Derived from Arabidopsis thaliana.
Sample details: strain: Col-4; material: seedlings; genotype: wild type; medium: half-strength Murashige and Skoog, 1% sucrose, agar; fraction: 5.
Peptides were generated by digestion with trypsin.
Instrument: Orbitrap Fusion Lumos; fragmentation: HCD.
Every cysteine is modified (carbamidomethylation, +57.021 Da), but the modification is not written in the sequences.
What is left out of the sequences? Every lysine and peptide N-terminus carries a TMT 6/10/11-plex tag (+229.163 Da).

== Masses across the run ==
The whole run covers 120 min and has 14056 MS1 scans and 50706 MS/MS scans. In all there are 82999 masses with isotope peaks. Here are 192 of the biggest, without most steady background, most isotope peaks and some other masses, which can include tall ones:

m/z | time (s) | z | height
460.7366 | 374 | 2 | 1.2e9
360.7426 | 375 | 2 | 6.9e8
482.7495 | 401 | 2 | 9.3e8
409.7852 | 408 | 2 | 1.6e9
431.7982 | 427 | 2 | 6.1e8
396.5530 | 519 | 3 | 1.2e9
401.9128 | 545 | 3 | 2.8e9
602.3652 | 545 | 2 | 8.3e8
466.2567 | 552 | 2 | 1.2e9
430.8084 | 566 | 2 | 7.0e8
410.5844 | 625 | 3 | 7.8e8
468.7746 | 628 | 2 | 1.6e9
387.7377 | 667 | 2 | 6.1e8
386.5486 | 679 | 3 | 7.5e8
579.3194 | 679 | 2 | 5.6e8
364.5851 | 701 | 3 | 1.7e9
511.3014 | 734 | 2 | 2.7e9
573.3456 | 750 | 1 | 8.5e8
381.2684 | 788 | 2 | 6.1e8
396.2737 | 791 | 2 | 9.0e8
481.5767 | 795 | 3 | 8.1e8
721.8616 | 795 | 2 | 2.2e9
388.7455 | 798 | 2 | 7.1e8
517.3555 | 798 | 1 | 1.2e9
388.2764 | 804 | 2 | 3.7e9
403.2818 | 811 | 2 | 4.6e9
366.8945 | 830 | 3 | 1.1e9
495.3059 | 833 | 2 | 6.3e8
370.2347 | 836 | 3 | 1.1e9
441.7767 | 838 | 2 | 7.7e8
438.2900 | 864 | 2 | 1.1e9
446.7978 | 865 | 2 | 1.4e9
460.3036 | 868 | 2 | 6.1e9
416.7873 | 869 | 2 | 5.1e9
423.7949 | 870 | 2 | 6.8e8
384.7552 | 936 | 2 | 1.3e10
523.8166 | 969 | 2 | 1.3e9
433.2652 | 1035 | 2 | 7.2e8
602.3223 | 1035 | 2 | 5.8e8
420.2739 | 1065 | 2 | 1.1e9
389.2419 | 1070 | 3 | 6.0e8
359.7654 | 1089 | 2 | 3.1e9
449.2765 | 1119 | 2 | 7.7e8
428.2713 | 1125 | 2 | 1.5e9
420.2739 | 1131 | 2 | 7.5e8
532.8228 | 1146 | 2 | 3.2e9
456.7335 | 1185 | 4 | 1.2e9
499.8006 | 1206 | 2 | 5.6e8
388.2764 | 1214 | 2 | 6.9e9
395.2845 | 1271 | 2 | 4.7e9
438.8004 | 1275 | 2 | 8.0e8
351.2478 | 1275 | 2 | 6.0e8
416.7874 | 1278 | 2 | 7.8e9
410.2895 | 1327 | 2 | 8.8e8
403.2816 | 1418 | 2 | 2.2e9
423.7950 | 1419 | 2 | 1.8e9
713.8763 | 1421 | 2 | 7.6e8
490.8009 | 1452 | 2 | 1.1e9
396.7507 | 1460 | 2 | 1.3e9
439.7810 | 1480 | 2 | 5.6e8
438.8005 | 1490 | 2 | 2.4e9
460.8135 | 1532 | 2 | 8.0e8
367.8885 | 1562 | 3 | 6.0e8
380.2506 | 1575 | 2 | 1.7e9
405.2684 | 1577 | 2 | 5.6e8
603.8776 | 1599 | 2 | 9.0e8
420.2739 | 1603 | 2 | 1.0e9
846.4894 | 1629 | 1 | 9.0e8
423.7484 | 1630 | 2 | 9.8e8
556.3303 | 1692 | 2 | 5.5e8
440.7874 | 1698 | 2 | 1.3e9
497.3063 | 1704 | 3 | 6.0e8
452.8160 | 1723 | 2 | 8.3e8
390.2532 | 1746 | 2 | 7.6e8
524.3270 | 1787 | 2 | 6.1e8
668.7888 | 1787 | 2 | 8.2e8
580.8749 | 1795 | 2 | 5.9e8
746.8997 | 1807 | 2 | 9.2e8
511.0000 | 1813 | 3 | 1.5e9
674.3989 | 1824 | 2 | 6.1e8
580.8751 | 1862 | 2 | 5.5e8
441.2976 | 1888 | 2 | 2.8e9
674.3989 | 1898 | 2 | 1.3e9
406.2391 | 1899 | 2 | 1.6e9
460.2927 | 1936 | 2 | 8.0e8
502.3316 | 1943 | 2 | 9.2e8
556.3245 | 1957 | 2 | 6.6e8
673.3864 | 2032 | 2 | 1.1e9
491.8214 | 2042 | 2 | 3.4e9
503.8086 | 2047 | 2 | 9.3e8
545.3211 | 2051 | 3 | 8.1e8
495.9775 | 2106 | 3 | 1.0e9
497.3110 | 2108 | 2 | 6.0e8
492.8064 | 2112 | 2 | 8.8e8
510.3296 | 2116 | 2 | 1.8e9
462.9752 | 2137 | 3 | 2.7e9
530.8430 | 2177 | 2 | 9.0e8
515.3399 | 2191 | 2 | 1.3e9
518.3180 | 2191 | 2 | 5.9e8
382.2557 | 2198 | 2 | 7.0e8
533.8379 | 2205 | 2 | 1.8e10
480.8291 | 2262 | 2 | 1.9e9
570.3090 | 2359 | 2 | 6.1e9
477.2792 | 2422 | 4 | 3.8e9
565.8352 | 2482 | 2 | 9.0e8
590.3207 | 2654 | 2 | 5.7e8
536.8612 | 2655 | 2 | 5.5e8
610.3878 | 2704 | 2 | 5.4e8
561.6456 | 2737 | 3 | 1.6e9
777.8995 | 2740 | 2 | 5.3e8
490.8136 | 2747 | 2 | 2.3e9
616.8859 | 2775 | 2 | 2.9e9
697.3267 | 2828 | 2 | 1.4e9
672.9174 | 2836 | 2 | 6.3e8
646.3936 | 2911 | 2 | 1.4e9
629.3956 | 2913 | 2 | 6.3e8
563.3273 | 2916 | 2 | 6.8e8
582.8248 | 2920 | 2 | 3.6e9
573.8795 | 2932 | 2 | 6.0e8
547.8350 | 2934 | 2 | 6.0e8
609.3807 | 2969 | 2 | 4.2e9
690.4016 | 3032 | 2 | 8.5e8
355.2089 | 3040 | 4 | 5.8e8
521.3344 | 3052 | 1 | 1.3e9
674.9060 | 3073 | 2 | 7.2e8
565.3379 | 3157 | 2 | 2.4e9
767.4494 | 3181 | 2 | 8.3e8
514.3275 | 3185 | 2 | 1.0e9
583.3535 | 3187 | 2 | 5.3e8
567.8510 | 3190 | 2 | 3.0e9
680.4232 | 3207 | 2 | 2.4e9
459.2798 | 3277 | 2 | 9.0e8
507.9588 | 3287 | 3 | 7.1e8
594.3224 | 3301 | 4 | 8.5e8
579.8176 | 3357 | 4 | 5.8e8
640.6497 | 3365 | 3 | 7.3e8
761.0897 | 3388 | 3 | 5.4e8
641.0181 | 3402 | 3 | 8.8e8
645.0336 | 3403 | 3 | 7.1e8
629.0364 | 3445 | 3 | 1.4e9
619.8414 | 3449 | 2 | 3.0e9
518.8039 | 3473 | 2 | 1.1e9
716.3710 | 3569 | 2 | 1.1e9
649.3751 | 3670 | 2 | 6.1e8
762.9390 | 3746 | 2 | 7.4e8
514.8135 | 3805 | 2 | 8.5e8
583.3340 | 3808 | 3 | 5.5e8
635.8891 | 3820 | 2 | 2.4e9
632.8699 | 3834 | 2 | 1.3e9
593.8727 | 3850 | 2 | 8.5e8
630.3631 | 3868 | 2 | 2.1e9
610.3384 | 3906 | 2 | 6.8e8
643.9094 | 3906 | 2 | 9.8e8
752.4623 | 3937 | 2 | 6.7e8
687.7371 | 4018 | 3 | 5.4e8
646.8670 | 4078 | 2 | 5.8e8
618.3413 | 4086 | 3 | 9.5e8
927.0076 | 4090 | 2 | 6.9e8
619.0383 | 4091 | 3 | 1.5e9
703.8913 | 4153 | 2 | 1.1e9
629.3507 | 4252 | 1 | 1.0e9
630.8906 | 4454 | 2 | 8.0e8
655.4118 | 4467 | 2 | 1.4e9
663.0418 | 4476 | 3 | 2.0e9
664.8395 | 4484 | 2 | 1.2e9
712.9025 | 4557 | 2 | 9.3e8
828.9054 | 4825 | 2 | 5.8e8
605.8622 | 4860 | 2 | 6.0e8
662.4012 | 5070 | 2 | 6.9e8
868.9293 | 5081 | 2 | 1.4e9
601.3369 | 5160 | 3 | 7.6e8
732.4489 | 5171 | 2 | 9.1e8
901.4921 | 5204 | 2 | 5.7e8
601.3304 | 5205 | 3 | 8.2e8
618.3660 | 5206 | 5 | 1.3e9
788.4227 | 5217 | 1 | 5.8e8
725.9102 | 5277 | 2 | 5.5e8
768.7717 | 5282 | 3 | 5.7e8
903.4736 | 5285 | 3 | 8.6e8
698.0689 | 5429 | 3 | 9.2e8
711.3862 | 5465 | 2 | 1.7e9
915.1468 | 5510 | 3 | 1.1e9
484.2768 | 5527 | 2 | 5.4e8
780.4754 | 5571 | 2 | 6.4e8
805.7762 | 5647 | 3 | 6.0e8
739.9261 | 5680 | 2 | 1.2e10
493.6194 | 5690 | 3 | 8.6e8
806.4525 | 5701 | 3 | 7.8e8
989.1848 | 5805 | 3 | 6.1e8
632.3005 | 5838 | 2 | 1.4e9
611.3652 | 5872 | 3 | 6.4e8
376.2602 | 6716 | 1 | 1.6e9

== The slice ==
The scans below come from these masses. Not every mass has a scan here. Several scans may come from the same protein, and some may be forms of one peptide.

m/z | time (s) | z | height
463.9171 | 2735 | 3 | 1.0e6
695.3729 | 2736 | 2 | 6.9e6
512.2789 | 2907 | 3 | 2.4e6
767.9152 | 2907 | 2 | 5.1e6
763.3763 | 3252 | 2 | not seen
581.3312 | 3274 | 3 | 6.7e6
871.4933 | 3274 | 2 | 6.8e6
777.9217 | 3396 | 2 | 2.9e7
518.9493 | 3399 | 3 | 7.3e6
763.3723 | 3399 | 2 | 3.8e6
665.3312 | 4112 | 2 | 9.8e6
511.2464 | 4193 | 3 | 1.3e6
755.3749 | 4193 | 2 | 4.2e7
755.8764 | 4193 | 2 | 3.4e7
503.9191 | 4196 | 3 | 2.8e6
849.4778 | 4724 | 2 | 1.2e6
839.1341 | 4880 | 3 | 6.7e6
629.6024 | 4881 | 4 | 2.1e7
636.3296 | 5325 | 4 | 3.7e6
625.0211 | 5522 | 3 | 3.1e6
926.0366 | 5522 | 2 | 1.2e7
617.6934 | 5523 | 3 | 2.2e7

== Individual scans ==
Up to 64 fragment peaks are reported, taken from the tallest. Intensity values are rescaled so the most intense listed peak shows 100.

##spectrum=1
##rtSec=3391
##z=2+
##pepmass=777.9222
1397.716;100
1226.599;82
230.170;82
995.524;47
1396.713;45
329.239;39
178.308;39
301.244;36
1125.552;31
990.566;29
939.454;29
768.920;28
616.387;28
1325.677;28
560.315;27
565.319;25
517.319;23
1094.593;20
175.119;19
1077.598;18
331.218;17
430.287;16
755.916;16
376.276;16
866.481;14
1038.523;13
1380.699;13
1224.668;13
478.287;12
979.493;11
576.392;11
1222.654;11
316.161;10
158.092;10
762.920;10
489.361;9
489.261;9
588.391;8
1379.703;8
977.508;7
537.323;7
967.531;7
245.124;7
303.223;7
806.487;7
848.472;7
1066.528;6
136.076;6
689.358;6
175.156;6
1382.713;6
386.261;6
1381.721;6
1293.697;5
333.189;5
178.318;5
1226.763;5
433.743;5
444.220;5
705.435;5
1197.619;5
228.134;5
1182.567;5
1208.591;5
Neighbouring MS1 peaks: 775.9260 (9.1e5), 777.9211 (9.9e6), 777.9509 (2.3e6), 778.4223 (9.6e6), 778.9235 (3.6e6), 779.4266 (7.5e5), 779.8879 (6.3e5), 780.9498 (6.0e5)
Peptide call: VTSVYSEVQASR - 99%
From: Pyrophosphate--fructose 6-phosphate 1-phosphotransferase subunit beta 2 (PFP-BETA2, F4JGR5)
Assignments: 175.119: y1, 333.189: y3, 560.315: y5, 689.358: y6, 939.454: y8, 1038.523: y9, 1125.552: y10, 1226.599: y11, 329.239: b1, 430.287: b2, 517.319: b3, 616.387: b4, 866.481: b6, 995.524: b7, 1094.593: b8, 1222.654: b9, 1293.697: b10, 158.092: y1-NH3, 245.124: y2-NH3, 316.161: y3-NH3, 444.220: y4-NH3, 1208.591: y11-H2O, 848.472: b6-H2O, 977.508: b7-H2O, 301.244: a1, 588.391: a4, 967.531: a7, 768.920: parent-H2O++, 228.134: internal-VQ, 136.076: Y immonium, 230.170: intact tag
Looks chimeric with: TFSPSTESLK (2+), giving 376.276: y1, 478.287: b2, 489.361: y2, 565.319: b3, 576.392: y3, 705.435: y4, 806.487: y5, 979.493: b7, 990.566: y7, 1066.528: b8, 1077.598: y8, 1224.668: y9

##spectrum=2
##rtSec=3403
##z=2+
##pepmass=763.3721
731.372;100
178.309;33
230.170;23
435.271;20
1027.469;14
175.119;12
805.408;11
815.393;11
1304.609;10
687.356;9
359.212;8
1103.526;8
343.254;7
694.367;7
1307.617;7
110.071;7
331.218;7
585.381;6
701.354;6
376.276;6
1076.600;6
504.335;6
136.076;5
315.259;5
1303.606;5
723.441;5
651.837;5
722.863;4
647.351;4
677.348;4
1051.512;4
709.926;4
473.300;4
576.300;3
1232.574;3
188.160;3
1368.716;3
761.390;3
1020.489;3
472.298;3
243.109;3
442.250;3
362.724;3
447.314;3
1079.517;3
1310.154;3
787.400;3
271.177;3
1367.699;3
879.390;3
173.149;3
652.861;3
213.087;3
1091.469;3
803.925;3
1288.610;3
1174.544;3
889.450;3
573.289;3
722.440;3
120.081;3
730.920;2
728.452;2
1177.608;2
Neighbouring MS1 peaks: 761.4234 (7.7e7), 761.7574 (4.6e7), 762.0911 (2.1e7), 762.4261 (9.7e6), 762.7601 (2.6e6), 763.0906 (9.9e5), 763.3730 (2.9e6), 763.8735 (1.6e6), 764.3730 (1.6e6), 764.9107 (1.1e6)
Peptide call: EM(ox)MQNPDFLR - 85% / EMM(ox)QNPDFLR - 10%
From: Ubiquitin domain-containing protein DSK2b (DSK2B, Q9SII8) (or a close relative)
Assignments, assuming the first: 175.119: y1, 435.271: y3, 647.351: y5, 761.390: y6, 889.450: y7, 1020.489: y8, 359.212: b1, 879.390: b5, 1091.469: b7, 271.177: y2-NH3, 1103.526: y9-CH4SO, 442.250: b2-CH4SO, 573.289: b3-CH4SO, 815.393: b5-CH4SO, 1027.469: b7-CH4SO, 1174.544: b8-CH4SO, 331.218: a1, 731.372: parent-CH4SO++, 120.081: F immonium, 230.170: intact tag

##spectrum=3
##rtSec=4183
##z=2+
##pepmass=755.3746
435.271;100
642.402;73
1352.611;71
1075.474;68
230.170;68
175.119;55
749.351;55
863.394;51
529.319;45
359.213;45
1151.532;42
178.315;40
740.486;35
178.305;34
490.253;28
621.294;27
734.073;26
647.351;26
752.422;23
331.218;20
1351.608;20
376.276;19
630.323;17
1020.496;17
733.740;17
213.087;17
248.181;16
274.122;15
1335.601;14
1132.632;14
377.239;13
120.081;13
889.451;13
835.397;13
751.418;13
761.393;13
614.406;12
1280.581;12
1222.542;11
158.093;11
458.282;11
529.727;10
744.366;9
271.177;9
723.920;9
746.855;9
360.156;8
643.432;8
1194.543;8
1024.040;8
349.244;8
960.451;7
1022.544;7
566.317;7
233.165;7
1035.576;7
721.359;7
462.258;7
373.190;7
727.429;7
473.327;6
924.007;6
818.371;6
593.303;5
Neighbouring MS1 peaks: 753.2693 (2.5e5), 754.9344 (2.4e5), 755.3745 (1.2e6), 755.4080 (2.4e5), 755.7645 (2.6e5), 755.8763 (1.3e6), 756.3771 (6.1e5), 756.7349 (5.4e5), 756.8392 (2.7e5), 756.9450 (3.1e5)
Relative to scan 2, this peptide measures about 16.00 Da lighter. Shared peaks include scan 2's b1, y1, y3, y5, y6, y7 and y8. Shifted by that mass: that scan's b5 to 863.394, b7 to 1075.474.
Peptide call: EMMQNPDFLR - 99%
From: Ubiquitin domain-containing protein DSK2b (DSK2B, Q9SII8) (or a close relative)
Assignments: 175.119: y1, 435.271: y3, 647.351: y5, 761.393: y6, 889.451: y7, 1020.496: y8, 1151.532: y9, 359.213: b1, 490.253: b2, 621.294: b3, 749.351: b4, 863.394: b5, 960.451: b6, 1075.474: b7, 1222.542: b8, 158.093: y1-NH3, 271.177: y2-NH3, 630.323: y5-NH3, 744.366: y6-NH3, 331.218: a1, 462.258: a2, 593.303: a3, 721.359: a4, 835.397: a5, 1194.543: a8, 746.855: parent-NH3++, 213.087: internal-PD, 360.156: internal-PDF, 120.081: F immonium, 230.170: intact tag

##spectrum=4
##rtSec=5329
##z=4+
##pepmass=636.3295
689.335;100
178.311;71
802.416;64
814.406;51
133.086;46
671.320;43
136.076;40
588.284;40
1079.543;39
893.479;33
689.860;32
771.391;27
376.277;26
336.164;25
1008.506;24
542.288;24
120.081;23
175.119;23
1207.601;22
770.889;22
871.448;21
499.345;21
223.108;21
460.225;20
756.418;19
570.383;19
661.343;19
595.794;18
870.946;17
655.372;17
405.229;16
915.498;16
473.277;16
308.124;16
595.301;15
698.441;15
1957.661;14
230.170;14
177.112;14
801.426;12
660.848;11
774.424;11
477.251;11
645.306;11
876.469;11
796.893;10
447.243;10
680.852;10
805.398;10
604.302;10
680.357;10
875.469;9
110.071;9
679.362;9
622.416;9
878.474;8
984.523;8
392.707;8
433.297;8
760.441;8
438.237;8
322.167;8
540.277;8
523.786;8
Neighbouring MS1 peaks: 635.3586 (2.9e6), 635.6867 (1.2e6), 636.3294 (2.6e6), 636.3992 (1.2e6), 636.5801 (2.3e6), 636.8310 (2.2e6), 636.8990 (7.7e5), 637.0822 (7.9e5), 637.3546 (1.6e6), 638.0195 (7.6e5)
Peptide call: DDQTLLSYGLQADHTIHMVR - 99%
From: Ubiquitin domain-containing protein DSK2b (DSK2B, Q9SII8)
Assignments: 175.119: y1, 405.229: y3, 542.288: y4, 655.372: y5, 756.418: y6, 893.479: y7, 447.243: y7++, 1008.506: y8, 1079.543: y9, 540.277: y9++, 1207.601: y10, 604.302: y10++, 660.848: y11++, 770.889: y13++, 814.406: y14++, 870.946: y15++, 460.225: b2, 588.284: b3, 689.335: b4, 802.416: b5, 915.498: b6, 875.469: y7-H2O, 438.237: y7-H2O++, 595.301: y10-H2O++, 595.794: y10-NH3++, 680.357: y12-H2O++, 805.398: y14-H2O++, 671.320: b4-H2O, 984.523: b7-H2O, 774.424: a5, 308.124: internal-SYG, 110.071: H immonium, 136.076: Y immonium, 230.170: intact tag, 771.391: y13++ isotope, 871.448: y15++ isotope

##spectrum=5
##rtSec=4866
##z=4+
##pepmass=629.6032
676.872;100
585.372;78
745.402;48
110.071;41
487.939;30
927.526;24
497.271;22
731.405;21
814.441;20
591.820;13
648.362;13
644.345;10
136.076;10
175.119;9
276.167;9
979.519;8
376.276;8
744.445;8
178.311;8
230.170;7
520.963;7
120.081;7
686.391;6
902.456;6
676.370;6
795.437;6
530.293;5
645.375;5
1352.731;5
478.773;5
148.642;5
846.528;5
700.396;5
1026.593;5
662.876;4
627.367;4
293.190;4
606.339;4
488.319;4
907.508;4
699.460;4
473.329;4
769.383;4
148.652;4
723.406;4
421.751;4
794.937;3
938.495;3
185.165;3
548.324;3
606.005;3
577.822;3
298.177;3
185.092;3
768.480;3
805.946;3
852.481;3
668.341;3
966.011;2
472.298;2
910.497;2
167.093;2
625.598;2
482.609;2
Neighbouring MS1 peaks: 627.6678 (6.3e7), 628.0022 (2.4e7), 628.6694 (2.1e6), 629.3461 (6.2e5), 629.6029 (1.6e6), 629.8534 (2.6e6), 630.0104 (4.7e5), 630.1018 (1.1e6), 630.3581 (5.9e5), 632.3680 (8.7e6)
Peptide call: ELVDRNPELGHVLNDPSILR - 99%
From: Ubiquitin domain-containing protein DSK2b (DSK2B, Q9SII8) (or a close relative)
Assignments: 175.119: y1, 488.319: y4, 585.372: y5, 293.190: y5++, 700.396: y6, 814.441: y7, 927.526: y8, 1026.593: y9, 472.298: b2, 686.391: b4, 421.751: b5++, 478.773: b6++, 591.820: b8++, 648.362: b9++, 1352.731: b10, 676.872: b10++, 745.402: b11++, 497.271: b11+++, 794.937: b12++, 530.293: b12+++, 606.005: b14+++, 966.011: b15++, 644.345: b15+++, 910.497: y8-NH3, 185.092: internal-PS, 298.177: internal-PSI, 110.071: H immonium, 230.170: intact tag, 606.339: b14+++ isotope, 795.437: b12++ isotope

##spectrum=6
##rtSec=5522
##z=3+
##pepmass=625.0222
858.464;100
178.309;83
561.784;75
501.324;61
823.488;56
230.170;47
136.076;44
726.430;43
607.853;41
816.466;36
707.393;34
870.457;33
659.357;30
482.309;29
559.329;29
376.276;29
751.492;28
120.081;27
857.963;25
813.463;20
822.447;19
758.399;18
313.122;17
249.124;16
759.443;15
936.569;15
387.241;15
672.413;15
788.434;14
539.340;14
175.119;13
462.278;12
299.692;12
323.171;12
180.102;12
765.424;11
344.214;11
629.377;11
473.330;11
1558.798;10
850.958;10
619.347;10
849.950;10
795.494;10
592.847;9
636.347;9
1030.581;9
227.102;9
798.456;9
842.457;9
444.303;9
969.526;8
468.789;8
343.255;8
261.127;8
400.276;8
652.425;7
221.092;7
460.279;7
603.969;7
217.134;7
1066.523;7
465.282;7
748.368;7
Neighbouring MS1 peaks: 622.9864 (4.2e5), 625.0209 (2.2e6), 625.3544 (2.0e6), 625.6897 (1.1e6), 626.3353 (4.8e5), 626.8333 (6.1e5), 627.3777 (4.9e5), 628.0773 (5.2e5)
Peptide call: NVTDNIVDVIYK with a sodium ion in place of a proton (+21.982 Da); the site is not settled - 90%
From: Pyrophosphate--fructose 6-phosphate 1-phosphotransferase subunit beta 2 (PFP-BETA2, F4JGR5)
Assignments: 376.276: y1, 539.340: y2, 652.425: y3, 751.492: y4, 607.853: y8++, 765.424: y11++, 344.214: b1, 659.357: b4, 619.347: parent-NH3+++, 136.076: Y immonium, 230.170: intact tag

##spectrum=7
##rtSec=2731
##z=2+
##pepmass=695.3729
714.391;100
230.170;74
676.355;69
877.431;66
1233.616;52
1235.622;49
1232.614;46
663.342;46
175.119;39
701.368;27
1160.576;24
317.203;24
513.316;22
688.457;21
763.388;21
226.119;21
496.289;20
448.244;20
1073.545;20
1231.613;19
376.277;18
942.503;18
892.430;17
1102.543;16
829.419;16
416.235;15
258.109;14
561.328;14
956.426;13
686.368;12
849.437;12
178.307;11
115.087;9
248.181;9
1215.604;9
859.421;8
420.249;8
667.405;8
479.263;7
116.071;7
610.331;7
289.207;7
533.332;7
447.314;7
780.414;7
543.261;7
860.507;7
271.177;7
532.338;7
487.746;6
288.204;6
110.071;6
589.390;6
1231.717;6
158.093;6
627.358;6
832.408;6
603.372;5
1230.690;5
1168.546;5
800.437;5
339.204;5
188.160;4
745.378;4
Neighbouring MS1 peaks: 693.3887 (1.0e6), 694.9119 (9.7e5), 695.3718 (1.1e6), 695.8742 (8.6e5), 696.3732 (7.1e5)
Peptide call: SMLDSNPQLR - 99%
From: Ubiquitin domain-containing protein DSK2b (DSK2B, Q9SII8)
Assignments: 175.119: y1, 288.204: y2, 513.316: y4, 627.358: y5, 714.391: y6, 829.419: y7, 942.503: y8, 1073.545: y9, 317.203: b1, 448.244: b2, 561.328: b3, 676.355: b4, 763.388: b5, 877.431: b6, 1102.543: b8, 158.093: y1-NH3, 271.177: y2-NH3, 496.289: y4-NH3, 610.331: y5-NH3, 745.378: b5-H2O, 859.421: b6-H2O, 289.207: a1, 420.249: a2, 533.332: a3, 849.437: a6, 686.368: parent-H2O++, 226.119: internal-PQ, 339.204: internal-PQL, 230.170: intact tag

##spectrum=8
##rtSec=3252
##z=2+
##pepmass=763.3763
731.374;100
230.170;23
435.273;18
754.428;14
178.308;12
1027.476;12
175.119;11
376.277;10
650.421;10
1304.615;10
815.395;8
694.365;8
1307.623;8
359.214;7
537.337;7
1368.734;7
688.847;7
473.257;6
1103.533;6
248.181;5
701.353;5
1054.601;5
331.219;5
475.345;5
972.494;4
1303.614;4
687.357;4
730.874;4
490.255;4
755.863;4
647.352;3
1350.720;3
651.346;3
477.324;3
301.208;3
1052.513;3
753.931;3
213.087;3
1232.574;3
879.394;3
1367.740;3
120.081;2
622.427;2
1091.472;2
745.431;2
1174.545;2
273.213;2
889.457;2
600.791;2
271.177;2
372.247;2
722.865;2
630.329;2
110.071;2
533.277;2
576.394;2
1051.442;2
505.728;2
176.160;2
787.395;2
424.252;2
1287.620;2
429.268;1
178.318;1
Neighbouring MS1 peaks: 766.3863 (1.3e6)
The same precursor as scan 2, but 3 min earlier. A modification may sit on another residue here, which would move the fragments between the two sites. The peaks in common include scan 2's b1, b5, b7, y1, y3, y5 and y7.
Peptide call: EMM(ox)QNPDFLR - 90%
From: Ubiquitin domain-containing protein DSK2b (DSK2B, Q9SII8) (or a close relative)
Assignments: 175.119: y1, 435.273: y3, 647.352: y5, 889.457: y7, 359.214: b1, 490.255: b2, 879.394: b5, 1091.472: b7, 271.177: y2-NH3, 533.277: y4-NH3, 630.329: y5-NH3, 972.494: y8-CH4SO, 1103.533: y9-CH4SO, 701.353: b4-CH4SO, 815.395: b5-CH4SO, 1027.476: b7-CH4SO, 1174.545: b8-CH4SO, 1287.620: b9-CH4SO, 331.219: a1, 731.374: parent-CH4SO++, 120.081: F immonium, 230.170: intact tag

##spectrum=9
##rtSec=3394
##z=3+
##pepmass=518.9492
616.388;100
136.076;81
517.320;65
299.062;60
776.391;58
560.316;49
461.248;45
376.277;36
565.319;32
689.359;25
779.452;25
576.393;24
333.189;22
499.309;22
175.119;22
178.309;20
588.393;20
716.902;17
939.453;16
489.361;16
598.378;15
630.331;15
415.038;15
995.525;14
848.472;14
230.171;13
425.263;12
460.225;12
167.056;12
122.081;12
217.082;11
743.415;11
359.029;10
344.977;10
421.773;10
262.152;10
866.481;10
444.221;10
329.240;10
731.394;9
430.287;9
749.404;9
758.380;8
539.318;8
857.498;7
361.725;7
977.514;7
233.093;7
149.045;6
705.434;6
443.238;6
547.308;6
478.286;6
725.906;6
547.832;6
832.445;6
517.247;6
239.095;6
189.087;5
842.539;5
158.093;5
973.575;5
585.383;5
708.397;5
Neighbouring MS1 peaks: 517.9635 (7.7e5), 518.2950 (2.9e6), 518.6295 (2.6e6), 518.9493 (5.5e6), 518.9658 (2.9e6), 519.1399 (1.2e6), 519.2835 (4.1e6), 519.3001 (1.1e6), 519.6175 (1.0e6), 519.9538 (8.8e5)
The same neutral mass as scan 1, in a different charge state and at about the same time. Shared peaks include scan 1's b4, b6, b7, y1, y3, y5, y6 and y8.
Peptide call: VTSVYSEVQASR - 99%
From: Pyrophosphate--fructose 6-phosphate 1-phosphotransferase subunit beta 2 (PFP-BETA2, F4JGR5)
Assignments: 175.119: y1, 262.152: y2, 333.189: y3, 461.248: y4, 560.316: y5, 689.359: y6, 776.391: y7, 939.453: y8, 329.240: b1, 430.287: b2, 517.320: b3, 616.388: b4, 779.452: b5, 866.481: b6, 995.525: b7, 158.093: y1-NH3, 443.238: y4-H2O, 444.221: y4-NH3, 758.380: y7-H2O, 499.309: b3-H2O, 598.378: b4-H2O, 848.472: b6-H2O, 977.514: b7-H2O, 588.393: a4, 189.087: internal-TS, 217.082: internal-SE, 136.076: Y immonium, 230.171: intact tag

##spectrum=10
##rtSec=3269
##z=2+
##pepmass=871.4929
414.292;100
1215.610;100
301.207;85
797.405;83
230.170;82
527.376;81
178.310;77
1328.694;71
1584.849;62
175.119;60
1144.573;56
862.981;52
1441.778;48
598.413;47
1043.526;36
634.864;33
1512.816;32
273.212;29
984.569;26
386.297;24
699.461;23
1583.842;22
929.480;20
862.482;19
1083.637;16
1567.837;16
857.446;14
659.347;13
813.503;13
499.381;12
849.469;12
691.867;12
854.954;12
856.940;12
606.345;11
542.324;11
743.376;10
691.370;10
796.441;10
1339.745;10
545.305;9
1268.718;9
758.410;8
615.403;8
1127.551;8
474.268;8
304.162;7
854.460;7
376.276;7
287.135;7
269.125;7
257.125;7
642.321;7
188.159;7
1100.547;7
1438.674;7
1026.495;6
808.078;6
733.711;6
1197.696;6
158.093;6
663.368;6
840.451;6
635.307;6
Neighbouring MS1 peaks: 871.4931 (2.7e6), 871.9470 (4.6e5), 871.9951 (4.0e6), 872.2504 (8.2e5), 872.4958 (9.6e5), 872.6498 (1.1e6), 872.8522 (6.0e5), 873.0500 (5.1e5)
Peptide call: ALLATNGNVNAAVER - 99%
From: Ubiquitin domain-containing protein DSK2b (DSK2B, Q9SII8) (or a close relative)
Assignments: 175.119: y1, 304.162: y2, 474.268: y4, 545.305: y5, 659.347: y6, 758.410: y7, 929.480: y9, 1043.526: y10, 1144.573: y11, 1215.610: y12, 1328.694: y13, 1441.778: y14, 301.207: b1, 414.292: b2, 527.376: b3, 598.413: b4, 699.461: b5, 813.503: b6, 984.569: b8, 1083.637: b9, 1268.718: b11, 1339.745: b12, 158.093: y1-NH3, 287.135: y2-NH3, 642.321: y6-NH3, 1026.495: y10-NH3, 1127.551: y11-NH3, 273.212: a1, 386.297: a2, 499.381: a3, 862.482: parent-H2O++, 862.981: parent-NH3++, 257.125: internal-NAA, 230.170: intact tag

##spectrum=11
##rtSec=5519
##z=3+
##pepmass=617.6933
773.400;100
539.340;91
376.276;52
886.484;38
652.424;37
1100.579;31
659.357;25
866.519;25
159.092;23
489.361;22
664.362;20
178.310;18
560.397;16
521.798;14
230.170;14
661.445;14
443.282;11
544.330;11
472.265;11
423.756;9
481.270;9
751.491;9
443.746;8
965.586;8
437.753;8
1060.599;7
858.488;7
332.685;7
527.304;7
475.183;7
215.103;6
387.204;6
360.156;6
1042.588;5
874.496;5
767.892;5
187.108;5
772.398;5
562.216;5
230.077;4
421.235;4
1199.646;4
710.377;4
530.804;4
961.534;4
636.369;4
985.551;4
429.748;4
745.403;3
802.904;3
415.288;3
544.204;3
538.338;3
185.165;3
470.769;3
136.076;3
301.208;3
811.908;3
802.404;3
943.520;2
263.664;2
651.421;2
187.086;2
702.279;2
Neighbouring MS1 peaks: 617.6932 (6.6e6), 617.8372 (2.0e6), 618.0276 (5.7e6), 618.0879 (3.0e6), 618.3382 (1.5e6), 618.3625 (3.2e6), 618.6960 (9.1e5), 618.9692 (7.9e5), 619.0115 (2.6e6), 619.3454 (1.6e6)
Relative to scan 6, the neutral mass is about 21.99 Da lighter. The peaks in common include scan 6's b4, y1, y2, y3 and y4.
Peptide call: NVTDNIVDVIYK - 99%
From: Pyrophosphate--fructose 6-phosphate 1-phosphotransferase subunit beta 2 (PFP-BETA2, F4JGR5)
Assignments: 376.276: y1, 539.340: y2, 652.424: y3, 751.491: y4, 866.519: y5, 965.586: y6, 443.282: b2, 544.330: b3, 659.357: b4, 773.400: b5, 886.484: b6, 985.551: b7, 1100.579: b8, 1199.646: b9, 527.304: b3-NH3, 415.288: a2, 745.403: a5, 858.488: a6, 187.108: internal-VD-CO, 215.103: internal-VD, 230.077: internal-DN, 136.076: Y immonium, 230.170: intact tag
Looks chimeric with: APEHPISVPFDDSWTALK (4+), giving 489.361: y2, 560.397: y3, 661.445: y4, 664.362: b4, 874.496: b6, 961.534: b7, 1060.599: b8

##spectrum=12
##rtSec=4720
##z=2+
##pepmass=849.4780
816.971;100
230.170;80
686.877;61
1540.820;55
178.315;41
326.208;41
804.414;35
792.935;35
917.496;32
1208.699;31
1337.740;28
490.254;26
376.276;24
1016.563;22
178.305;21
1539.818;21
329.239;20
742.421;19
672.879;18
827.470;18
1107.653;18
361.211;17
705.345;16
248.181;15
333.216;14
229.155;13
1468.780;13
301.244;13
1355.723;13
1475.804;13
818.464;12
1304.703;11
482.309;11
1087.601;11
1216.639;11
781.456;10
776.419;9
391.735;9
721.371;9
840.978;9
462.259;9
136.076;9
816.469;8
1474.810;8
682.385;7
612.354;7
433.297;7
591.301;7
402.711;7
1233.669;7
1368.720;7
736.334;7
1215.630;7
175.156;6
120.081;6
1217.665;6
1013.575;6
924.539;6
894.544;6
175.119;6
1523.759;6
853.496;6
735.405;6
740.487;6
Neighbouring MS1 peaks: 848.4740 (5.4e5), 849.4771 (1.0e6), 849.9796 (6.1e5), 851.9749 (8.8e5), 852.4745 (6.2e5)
Peptide call: METGGVLVAERPPL - 99%
From: ABC transporter I family member 11, chloroplastic (ABCI11, Q8LEF6)
Assignments: 229.155: y2, 326.208: y3, 482.309: y4, 682.385: y6, 781.456: y7, 894.544: y8, 1107.653: y11, 1208.699: y12, 1337.740: y13, 361.211: b1, 490.254: b2, 591.301: b3, 705.345: b5, 804.414: b6, 917.496: b7, 1016.563: b8, 1087.601: b9, 1216.639: b10, 686.877: b11++, 735.405: b12++, 1355.723: b11-NH3, 333.216: a1, 462.259: a2, 776.419: a6, 230.170: intact tag

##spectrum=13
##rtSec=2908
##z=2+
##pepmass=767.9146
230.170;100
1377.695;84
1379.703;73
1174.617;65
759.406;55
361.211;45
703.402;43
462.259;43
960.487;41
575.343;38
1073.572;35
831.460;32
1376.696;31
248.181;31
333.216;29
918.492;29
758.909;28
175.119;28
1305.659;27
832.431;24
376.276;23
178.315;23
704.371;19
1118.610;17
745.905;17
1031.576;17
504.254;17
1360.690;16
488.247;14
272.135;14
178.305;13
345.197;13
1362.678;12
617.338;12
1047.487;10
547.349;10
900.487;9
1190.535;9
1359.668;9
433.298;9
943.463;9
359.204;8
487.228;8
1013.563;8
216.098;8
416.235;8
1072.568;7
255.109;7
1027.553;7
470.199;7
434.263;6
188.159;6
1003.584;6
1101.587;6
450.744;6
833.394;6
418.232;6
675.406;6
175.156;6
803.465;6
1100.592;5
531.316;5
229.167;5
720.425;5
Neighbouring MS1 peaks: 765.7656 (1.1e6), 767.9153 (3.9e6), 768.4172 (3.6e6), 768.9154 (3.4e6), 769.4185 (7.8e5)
Peptide call: MTLQQSLSQNR - 99%
From: Ubiquitin domain-containing protein DSK2b (DSK2B, Q9SII8)
Assignments: 175.119: y1, 504.254: y4, 617.338: y5, 704.371: y6, 832.431: y7, 960.487: y8, 1073.572: y9, 1174.617: y10, 361.211: b1, 462.259: b2, 575.343: b3, 703.402: b4, 831.460: b5, 918.492: b6, 1031.576: b7, 1118.610: b8, 272.135: y2-NH3, 487.228: y4-NH3, 943.463: y8-NH3, 900.487: b6-H2O, 1013.563: b7-H2O, 1100.592: b8-H2O, 1101.587: b8-NH3, 333.216: a1, 434.263: a2, 547.349: a3, 675.406: a4, 803.465: a5, 1003.584: a7, 758.909: parent-H2O++, 759.406: parent-NH3++, 216.098: internal-QS, 230.170: intact tag

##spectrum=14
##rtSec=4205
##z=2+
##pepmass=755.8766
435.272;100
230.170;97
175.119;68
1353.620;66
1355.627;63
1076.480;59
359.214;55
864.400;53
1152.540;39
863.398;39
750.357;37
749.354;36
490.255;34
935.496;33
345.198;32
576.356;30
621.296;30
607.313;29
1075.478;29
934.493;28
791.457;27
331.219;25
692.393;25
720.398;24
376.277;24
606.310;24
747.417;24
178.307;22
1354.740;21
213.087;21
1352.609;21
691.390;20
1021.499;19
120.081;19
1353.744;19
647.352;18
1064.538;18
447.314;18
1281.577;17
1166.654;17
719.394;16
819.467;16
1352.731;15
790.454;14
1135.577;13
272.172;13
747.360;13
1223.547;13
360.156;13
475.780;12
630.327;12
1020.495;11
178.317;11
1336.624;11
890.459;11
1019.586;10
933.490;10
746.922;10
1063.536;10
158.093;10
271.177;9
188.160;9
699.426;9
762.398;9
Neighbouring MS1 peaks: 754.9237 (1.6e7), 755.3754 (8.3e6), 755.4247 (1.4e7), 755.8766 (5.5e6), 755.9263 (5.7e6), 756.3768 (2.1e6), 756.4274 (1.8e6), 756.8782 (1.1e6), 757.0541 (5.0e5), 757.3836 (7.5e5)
Peptide call: EMMQNPDFLR selected as M+1 - 99%
From: Ubiquitin domain-containing protein DSK2b (DSK2B, Q9SII8) (or a close relative)
Assignments: 175.119: y1, 435.272: y3, 647.352: y5, 1020.495: y8, 359.214: b1, 490.255: b2, 621.296: b3, 749.354: b4, 863.398: b5, 1075.478: b7, 158.093: y1-NH3, 271.177: y2-NH3, 630.327: y5-NH3, 331.219: a1, 360.156: internal-PDF, 120.081: F immonium, 230.170: intact tag, 750.357: b4 isotope, 864.400: b5 isotope, 1021.499: y8 isotope, 1076.480: b7 isotope

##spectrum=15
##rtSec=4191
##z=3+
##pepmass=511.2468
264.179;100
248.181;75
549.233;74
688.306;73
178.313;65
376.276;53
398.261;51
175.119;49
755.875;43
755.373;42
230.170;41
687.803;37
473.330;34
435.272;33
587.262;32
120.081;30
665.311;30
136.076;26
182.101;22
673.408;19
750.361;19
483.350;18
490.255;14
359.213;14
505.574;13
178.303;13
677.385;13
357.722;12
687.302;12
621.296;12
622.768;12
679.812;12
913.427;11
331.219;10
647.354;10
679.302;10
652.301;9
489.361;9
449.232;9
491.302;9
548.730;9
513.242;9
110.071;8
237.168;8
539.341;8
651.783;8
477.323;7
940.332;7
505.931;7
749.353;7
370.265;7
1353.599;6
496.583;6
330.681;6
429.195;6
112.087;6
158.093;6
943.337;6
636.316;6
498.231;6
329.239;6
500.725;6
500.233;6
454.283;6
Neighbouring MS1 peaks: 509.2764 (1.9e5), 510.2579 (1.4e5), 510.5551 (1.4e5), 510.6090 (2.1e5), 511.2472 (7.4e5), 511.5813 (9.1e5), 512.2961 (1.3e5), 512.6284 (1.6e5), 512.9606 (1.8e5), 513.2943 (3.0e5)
Compared with scan 3, this peptide measures about 21.98 Da heavier. Shared peaks include scan 3's b1, b2, b3, b4, y1 and y3.
Peptide call: EMMQNPDFLR and a sodium ion in place of a proton (+21.982 Da), position not fixed by the fragments - 90%
From: Ubiquitin domain-containing protein DSK2b (DSK2B, Q9SII8) (or a close relative)
Assignments: 175.119: y1, 435.272: y3, 587.262: y9++, 359.213: b1, 490.255: b2, 621.296: b3, 749.353: b4, 158.093: y1-NH3, 331.219: a1, 505.574: parent-NH3+++, 112.087: R-NH3 immonium, 120.081: F immonium, 230.170: intact tag

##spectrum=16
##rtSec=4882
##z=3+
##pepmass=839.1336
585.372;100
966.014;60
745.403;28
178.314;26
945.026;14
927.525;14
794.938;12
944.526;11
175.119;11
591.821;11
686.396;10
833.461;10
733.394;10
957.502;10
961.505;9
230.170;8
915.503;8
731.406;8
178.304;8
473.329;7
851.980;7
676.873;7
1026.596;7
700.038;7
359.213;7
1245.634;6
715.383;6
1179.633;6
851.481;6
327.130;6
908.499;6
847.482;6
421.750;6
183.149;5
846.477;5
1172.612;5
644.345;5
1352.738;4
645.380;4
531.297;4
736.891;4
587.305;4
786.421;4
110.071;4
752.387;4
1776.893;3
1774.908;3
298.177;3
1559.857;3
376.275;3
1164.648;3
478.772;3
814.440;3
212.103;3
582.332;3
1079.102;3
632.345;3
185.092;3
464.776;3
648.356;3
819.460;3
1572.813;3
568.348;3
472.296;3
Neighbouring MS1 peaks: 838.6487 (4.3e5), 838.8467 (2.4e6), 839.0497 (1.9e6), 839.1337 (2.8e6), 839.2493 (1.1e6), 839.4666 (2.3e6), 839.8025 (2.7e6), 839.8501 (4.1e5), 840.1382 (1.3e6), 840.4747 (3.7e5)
Same neutral mass as scan 5, at another charge and at about the same time. The peaks in common include scan 5's b11++, b12++, b15++, y1, y5, y7, y8 and y9.
Peptide call: ELVDRNPELGHVLNDPSILR - 99%
From: Ubiquitin domain-containing protein DSK2b (DSK2B, Q9SII8) (or a close relative)
Assignments: 175.119: y1, 585.372: y5, 814.440: y7, 927.525: y8, 1026.596: y9, 582.332: y10++, 1559.857: y14, 915.503: y16++, 1079.102: y19++, 359.213: b1, 472.296: b2, 686.396: b4, 421.750: b5++, 478.772: b6++, 591.821: b8++, 648.356: b9++, 1352.738: b10, 676.873: b10++, 745.403: b11++, 794.938: b12++, 851.481: b13++, 908.499: b14++, 966.014: b15++, 568.348: y5-NH3, 736.891: b11-NH3++, 786.421: b12-NH3++, 957.502: b15-NH3++, 833.461: parent-NH3+++, 185.092: internal-PS, 212.103: internal-NP, 298.177: internal-PSI, 327.130: internal-NDP, 110.071: H immonium, 230.170: intact tag, 851.980: b13++ isotope
Looks chimeric with: ATETTIDQTLPIGTSQADQTPSLVSDKDDQTPK (5+), giving 376.275: y1, 473.329: y2, 531.297: b3, 632.345: b4, 733.394: b5, 846.477: b6, 961.505: b7

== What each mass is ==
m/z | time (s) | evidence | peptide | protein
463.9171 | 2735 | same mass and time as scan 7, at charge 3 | SMLDSNPQLR | DSK2B
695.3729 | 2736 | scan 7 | SMLDSNPQLR | DSK2B
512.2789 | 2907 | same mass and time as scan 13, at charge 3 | MTLQQSLSQNR | DSK2B
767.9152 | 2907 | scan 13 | MTLQQSLSQNR | DSK2B
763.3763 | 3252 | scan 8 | EMM(ox)QNPDFLR | DSK2B (or a close relative)
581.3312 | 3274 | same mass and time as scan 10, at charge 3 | ALLATNGNVNAAVER | DSK2B (or a close relative)
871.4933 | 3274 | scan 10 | ALLATNGNVNAAVER | DSK2B (or a close relative)
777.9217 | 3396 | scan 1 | VTSVYSEVQASR | PFP-BETA2
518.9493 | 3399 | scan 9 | VTSVYSEVQASR | PFP-BETA2
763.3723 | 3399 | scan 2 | EM(ox)MQNPDFLR (site uncertain) | DSK2B (or a close relative)
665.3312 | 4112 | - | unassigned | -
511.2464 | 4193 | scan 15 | EMMQNPDFLR plus a sodium ion in place of a proton (+21.982 Da), site not determined | DSK2B (or a close relative)
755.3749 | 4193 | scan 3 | EMMQNPDFLR | DSK2B (or a close relative)
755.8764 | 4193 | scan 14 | EMMQNPDFLR selected as M+1 | DSK2B (or a close relative)
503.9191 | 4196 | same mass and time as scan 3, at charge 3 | EMMQNPDFLR | DSK2B (or a close relative)
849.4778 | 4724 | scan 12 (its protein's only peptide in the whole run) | METGGVLVAERPPL | ABCI11 (rests on one peptide)
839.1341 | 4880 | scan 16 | ELVDRNPELGHVLNDPSILR | DSK2B (or a close relative)
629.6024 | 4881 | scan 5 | ELVDRNPELGHVLNDPSILR | DSK2B (or a close relative)
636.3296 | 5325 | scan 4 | DDQTLLSYGLQADHTIHMVR | DSK2B
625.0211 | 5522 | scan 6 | NVTDNIVDVIYK, carrying a sodium ion in place of a proton (+21.982 Da) at an undetermined site | PFP-BETA2
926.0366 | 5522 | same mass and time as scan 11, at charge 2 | NVTDNIVDVIYK | PFP-BETA2
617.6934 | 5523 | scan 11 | NVTDNIVDVIYK | PFP-BETA2

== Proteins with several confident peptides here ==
- Scans 1, 6, 9 and 11: 2 peptides of Pyrophosphate--fructose 6-phosphate 1-phosphotransferase subunit beta 2 (PFP-BETA2, F4JGR5). These scans cover residues 26-37 and 311-322 of its 569 residues.
- Scans 2, 3, 4, 5, 7, 8, 10, 13, 14, 15 and 16: 6 peptides of Ubiquitin domain-containing protein DSK2b (DSK2B, Q9SII8). These scans cover residues 69-88, 202-221, 419-438, 450-460 and 530-544 of its 551 residues. 3 of the peptides could also come from a close relative.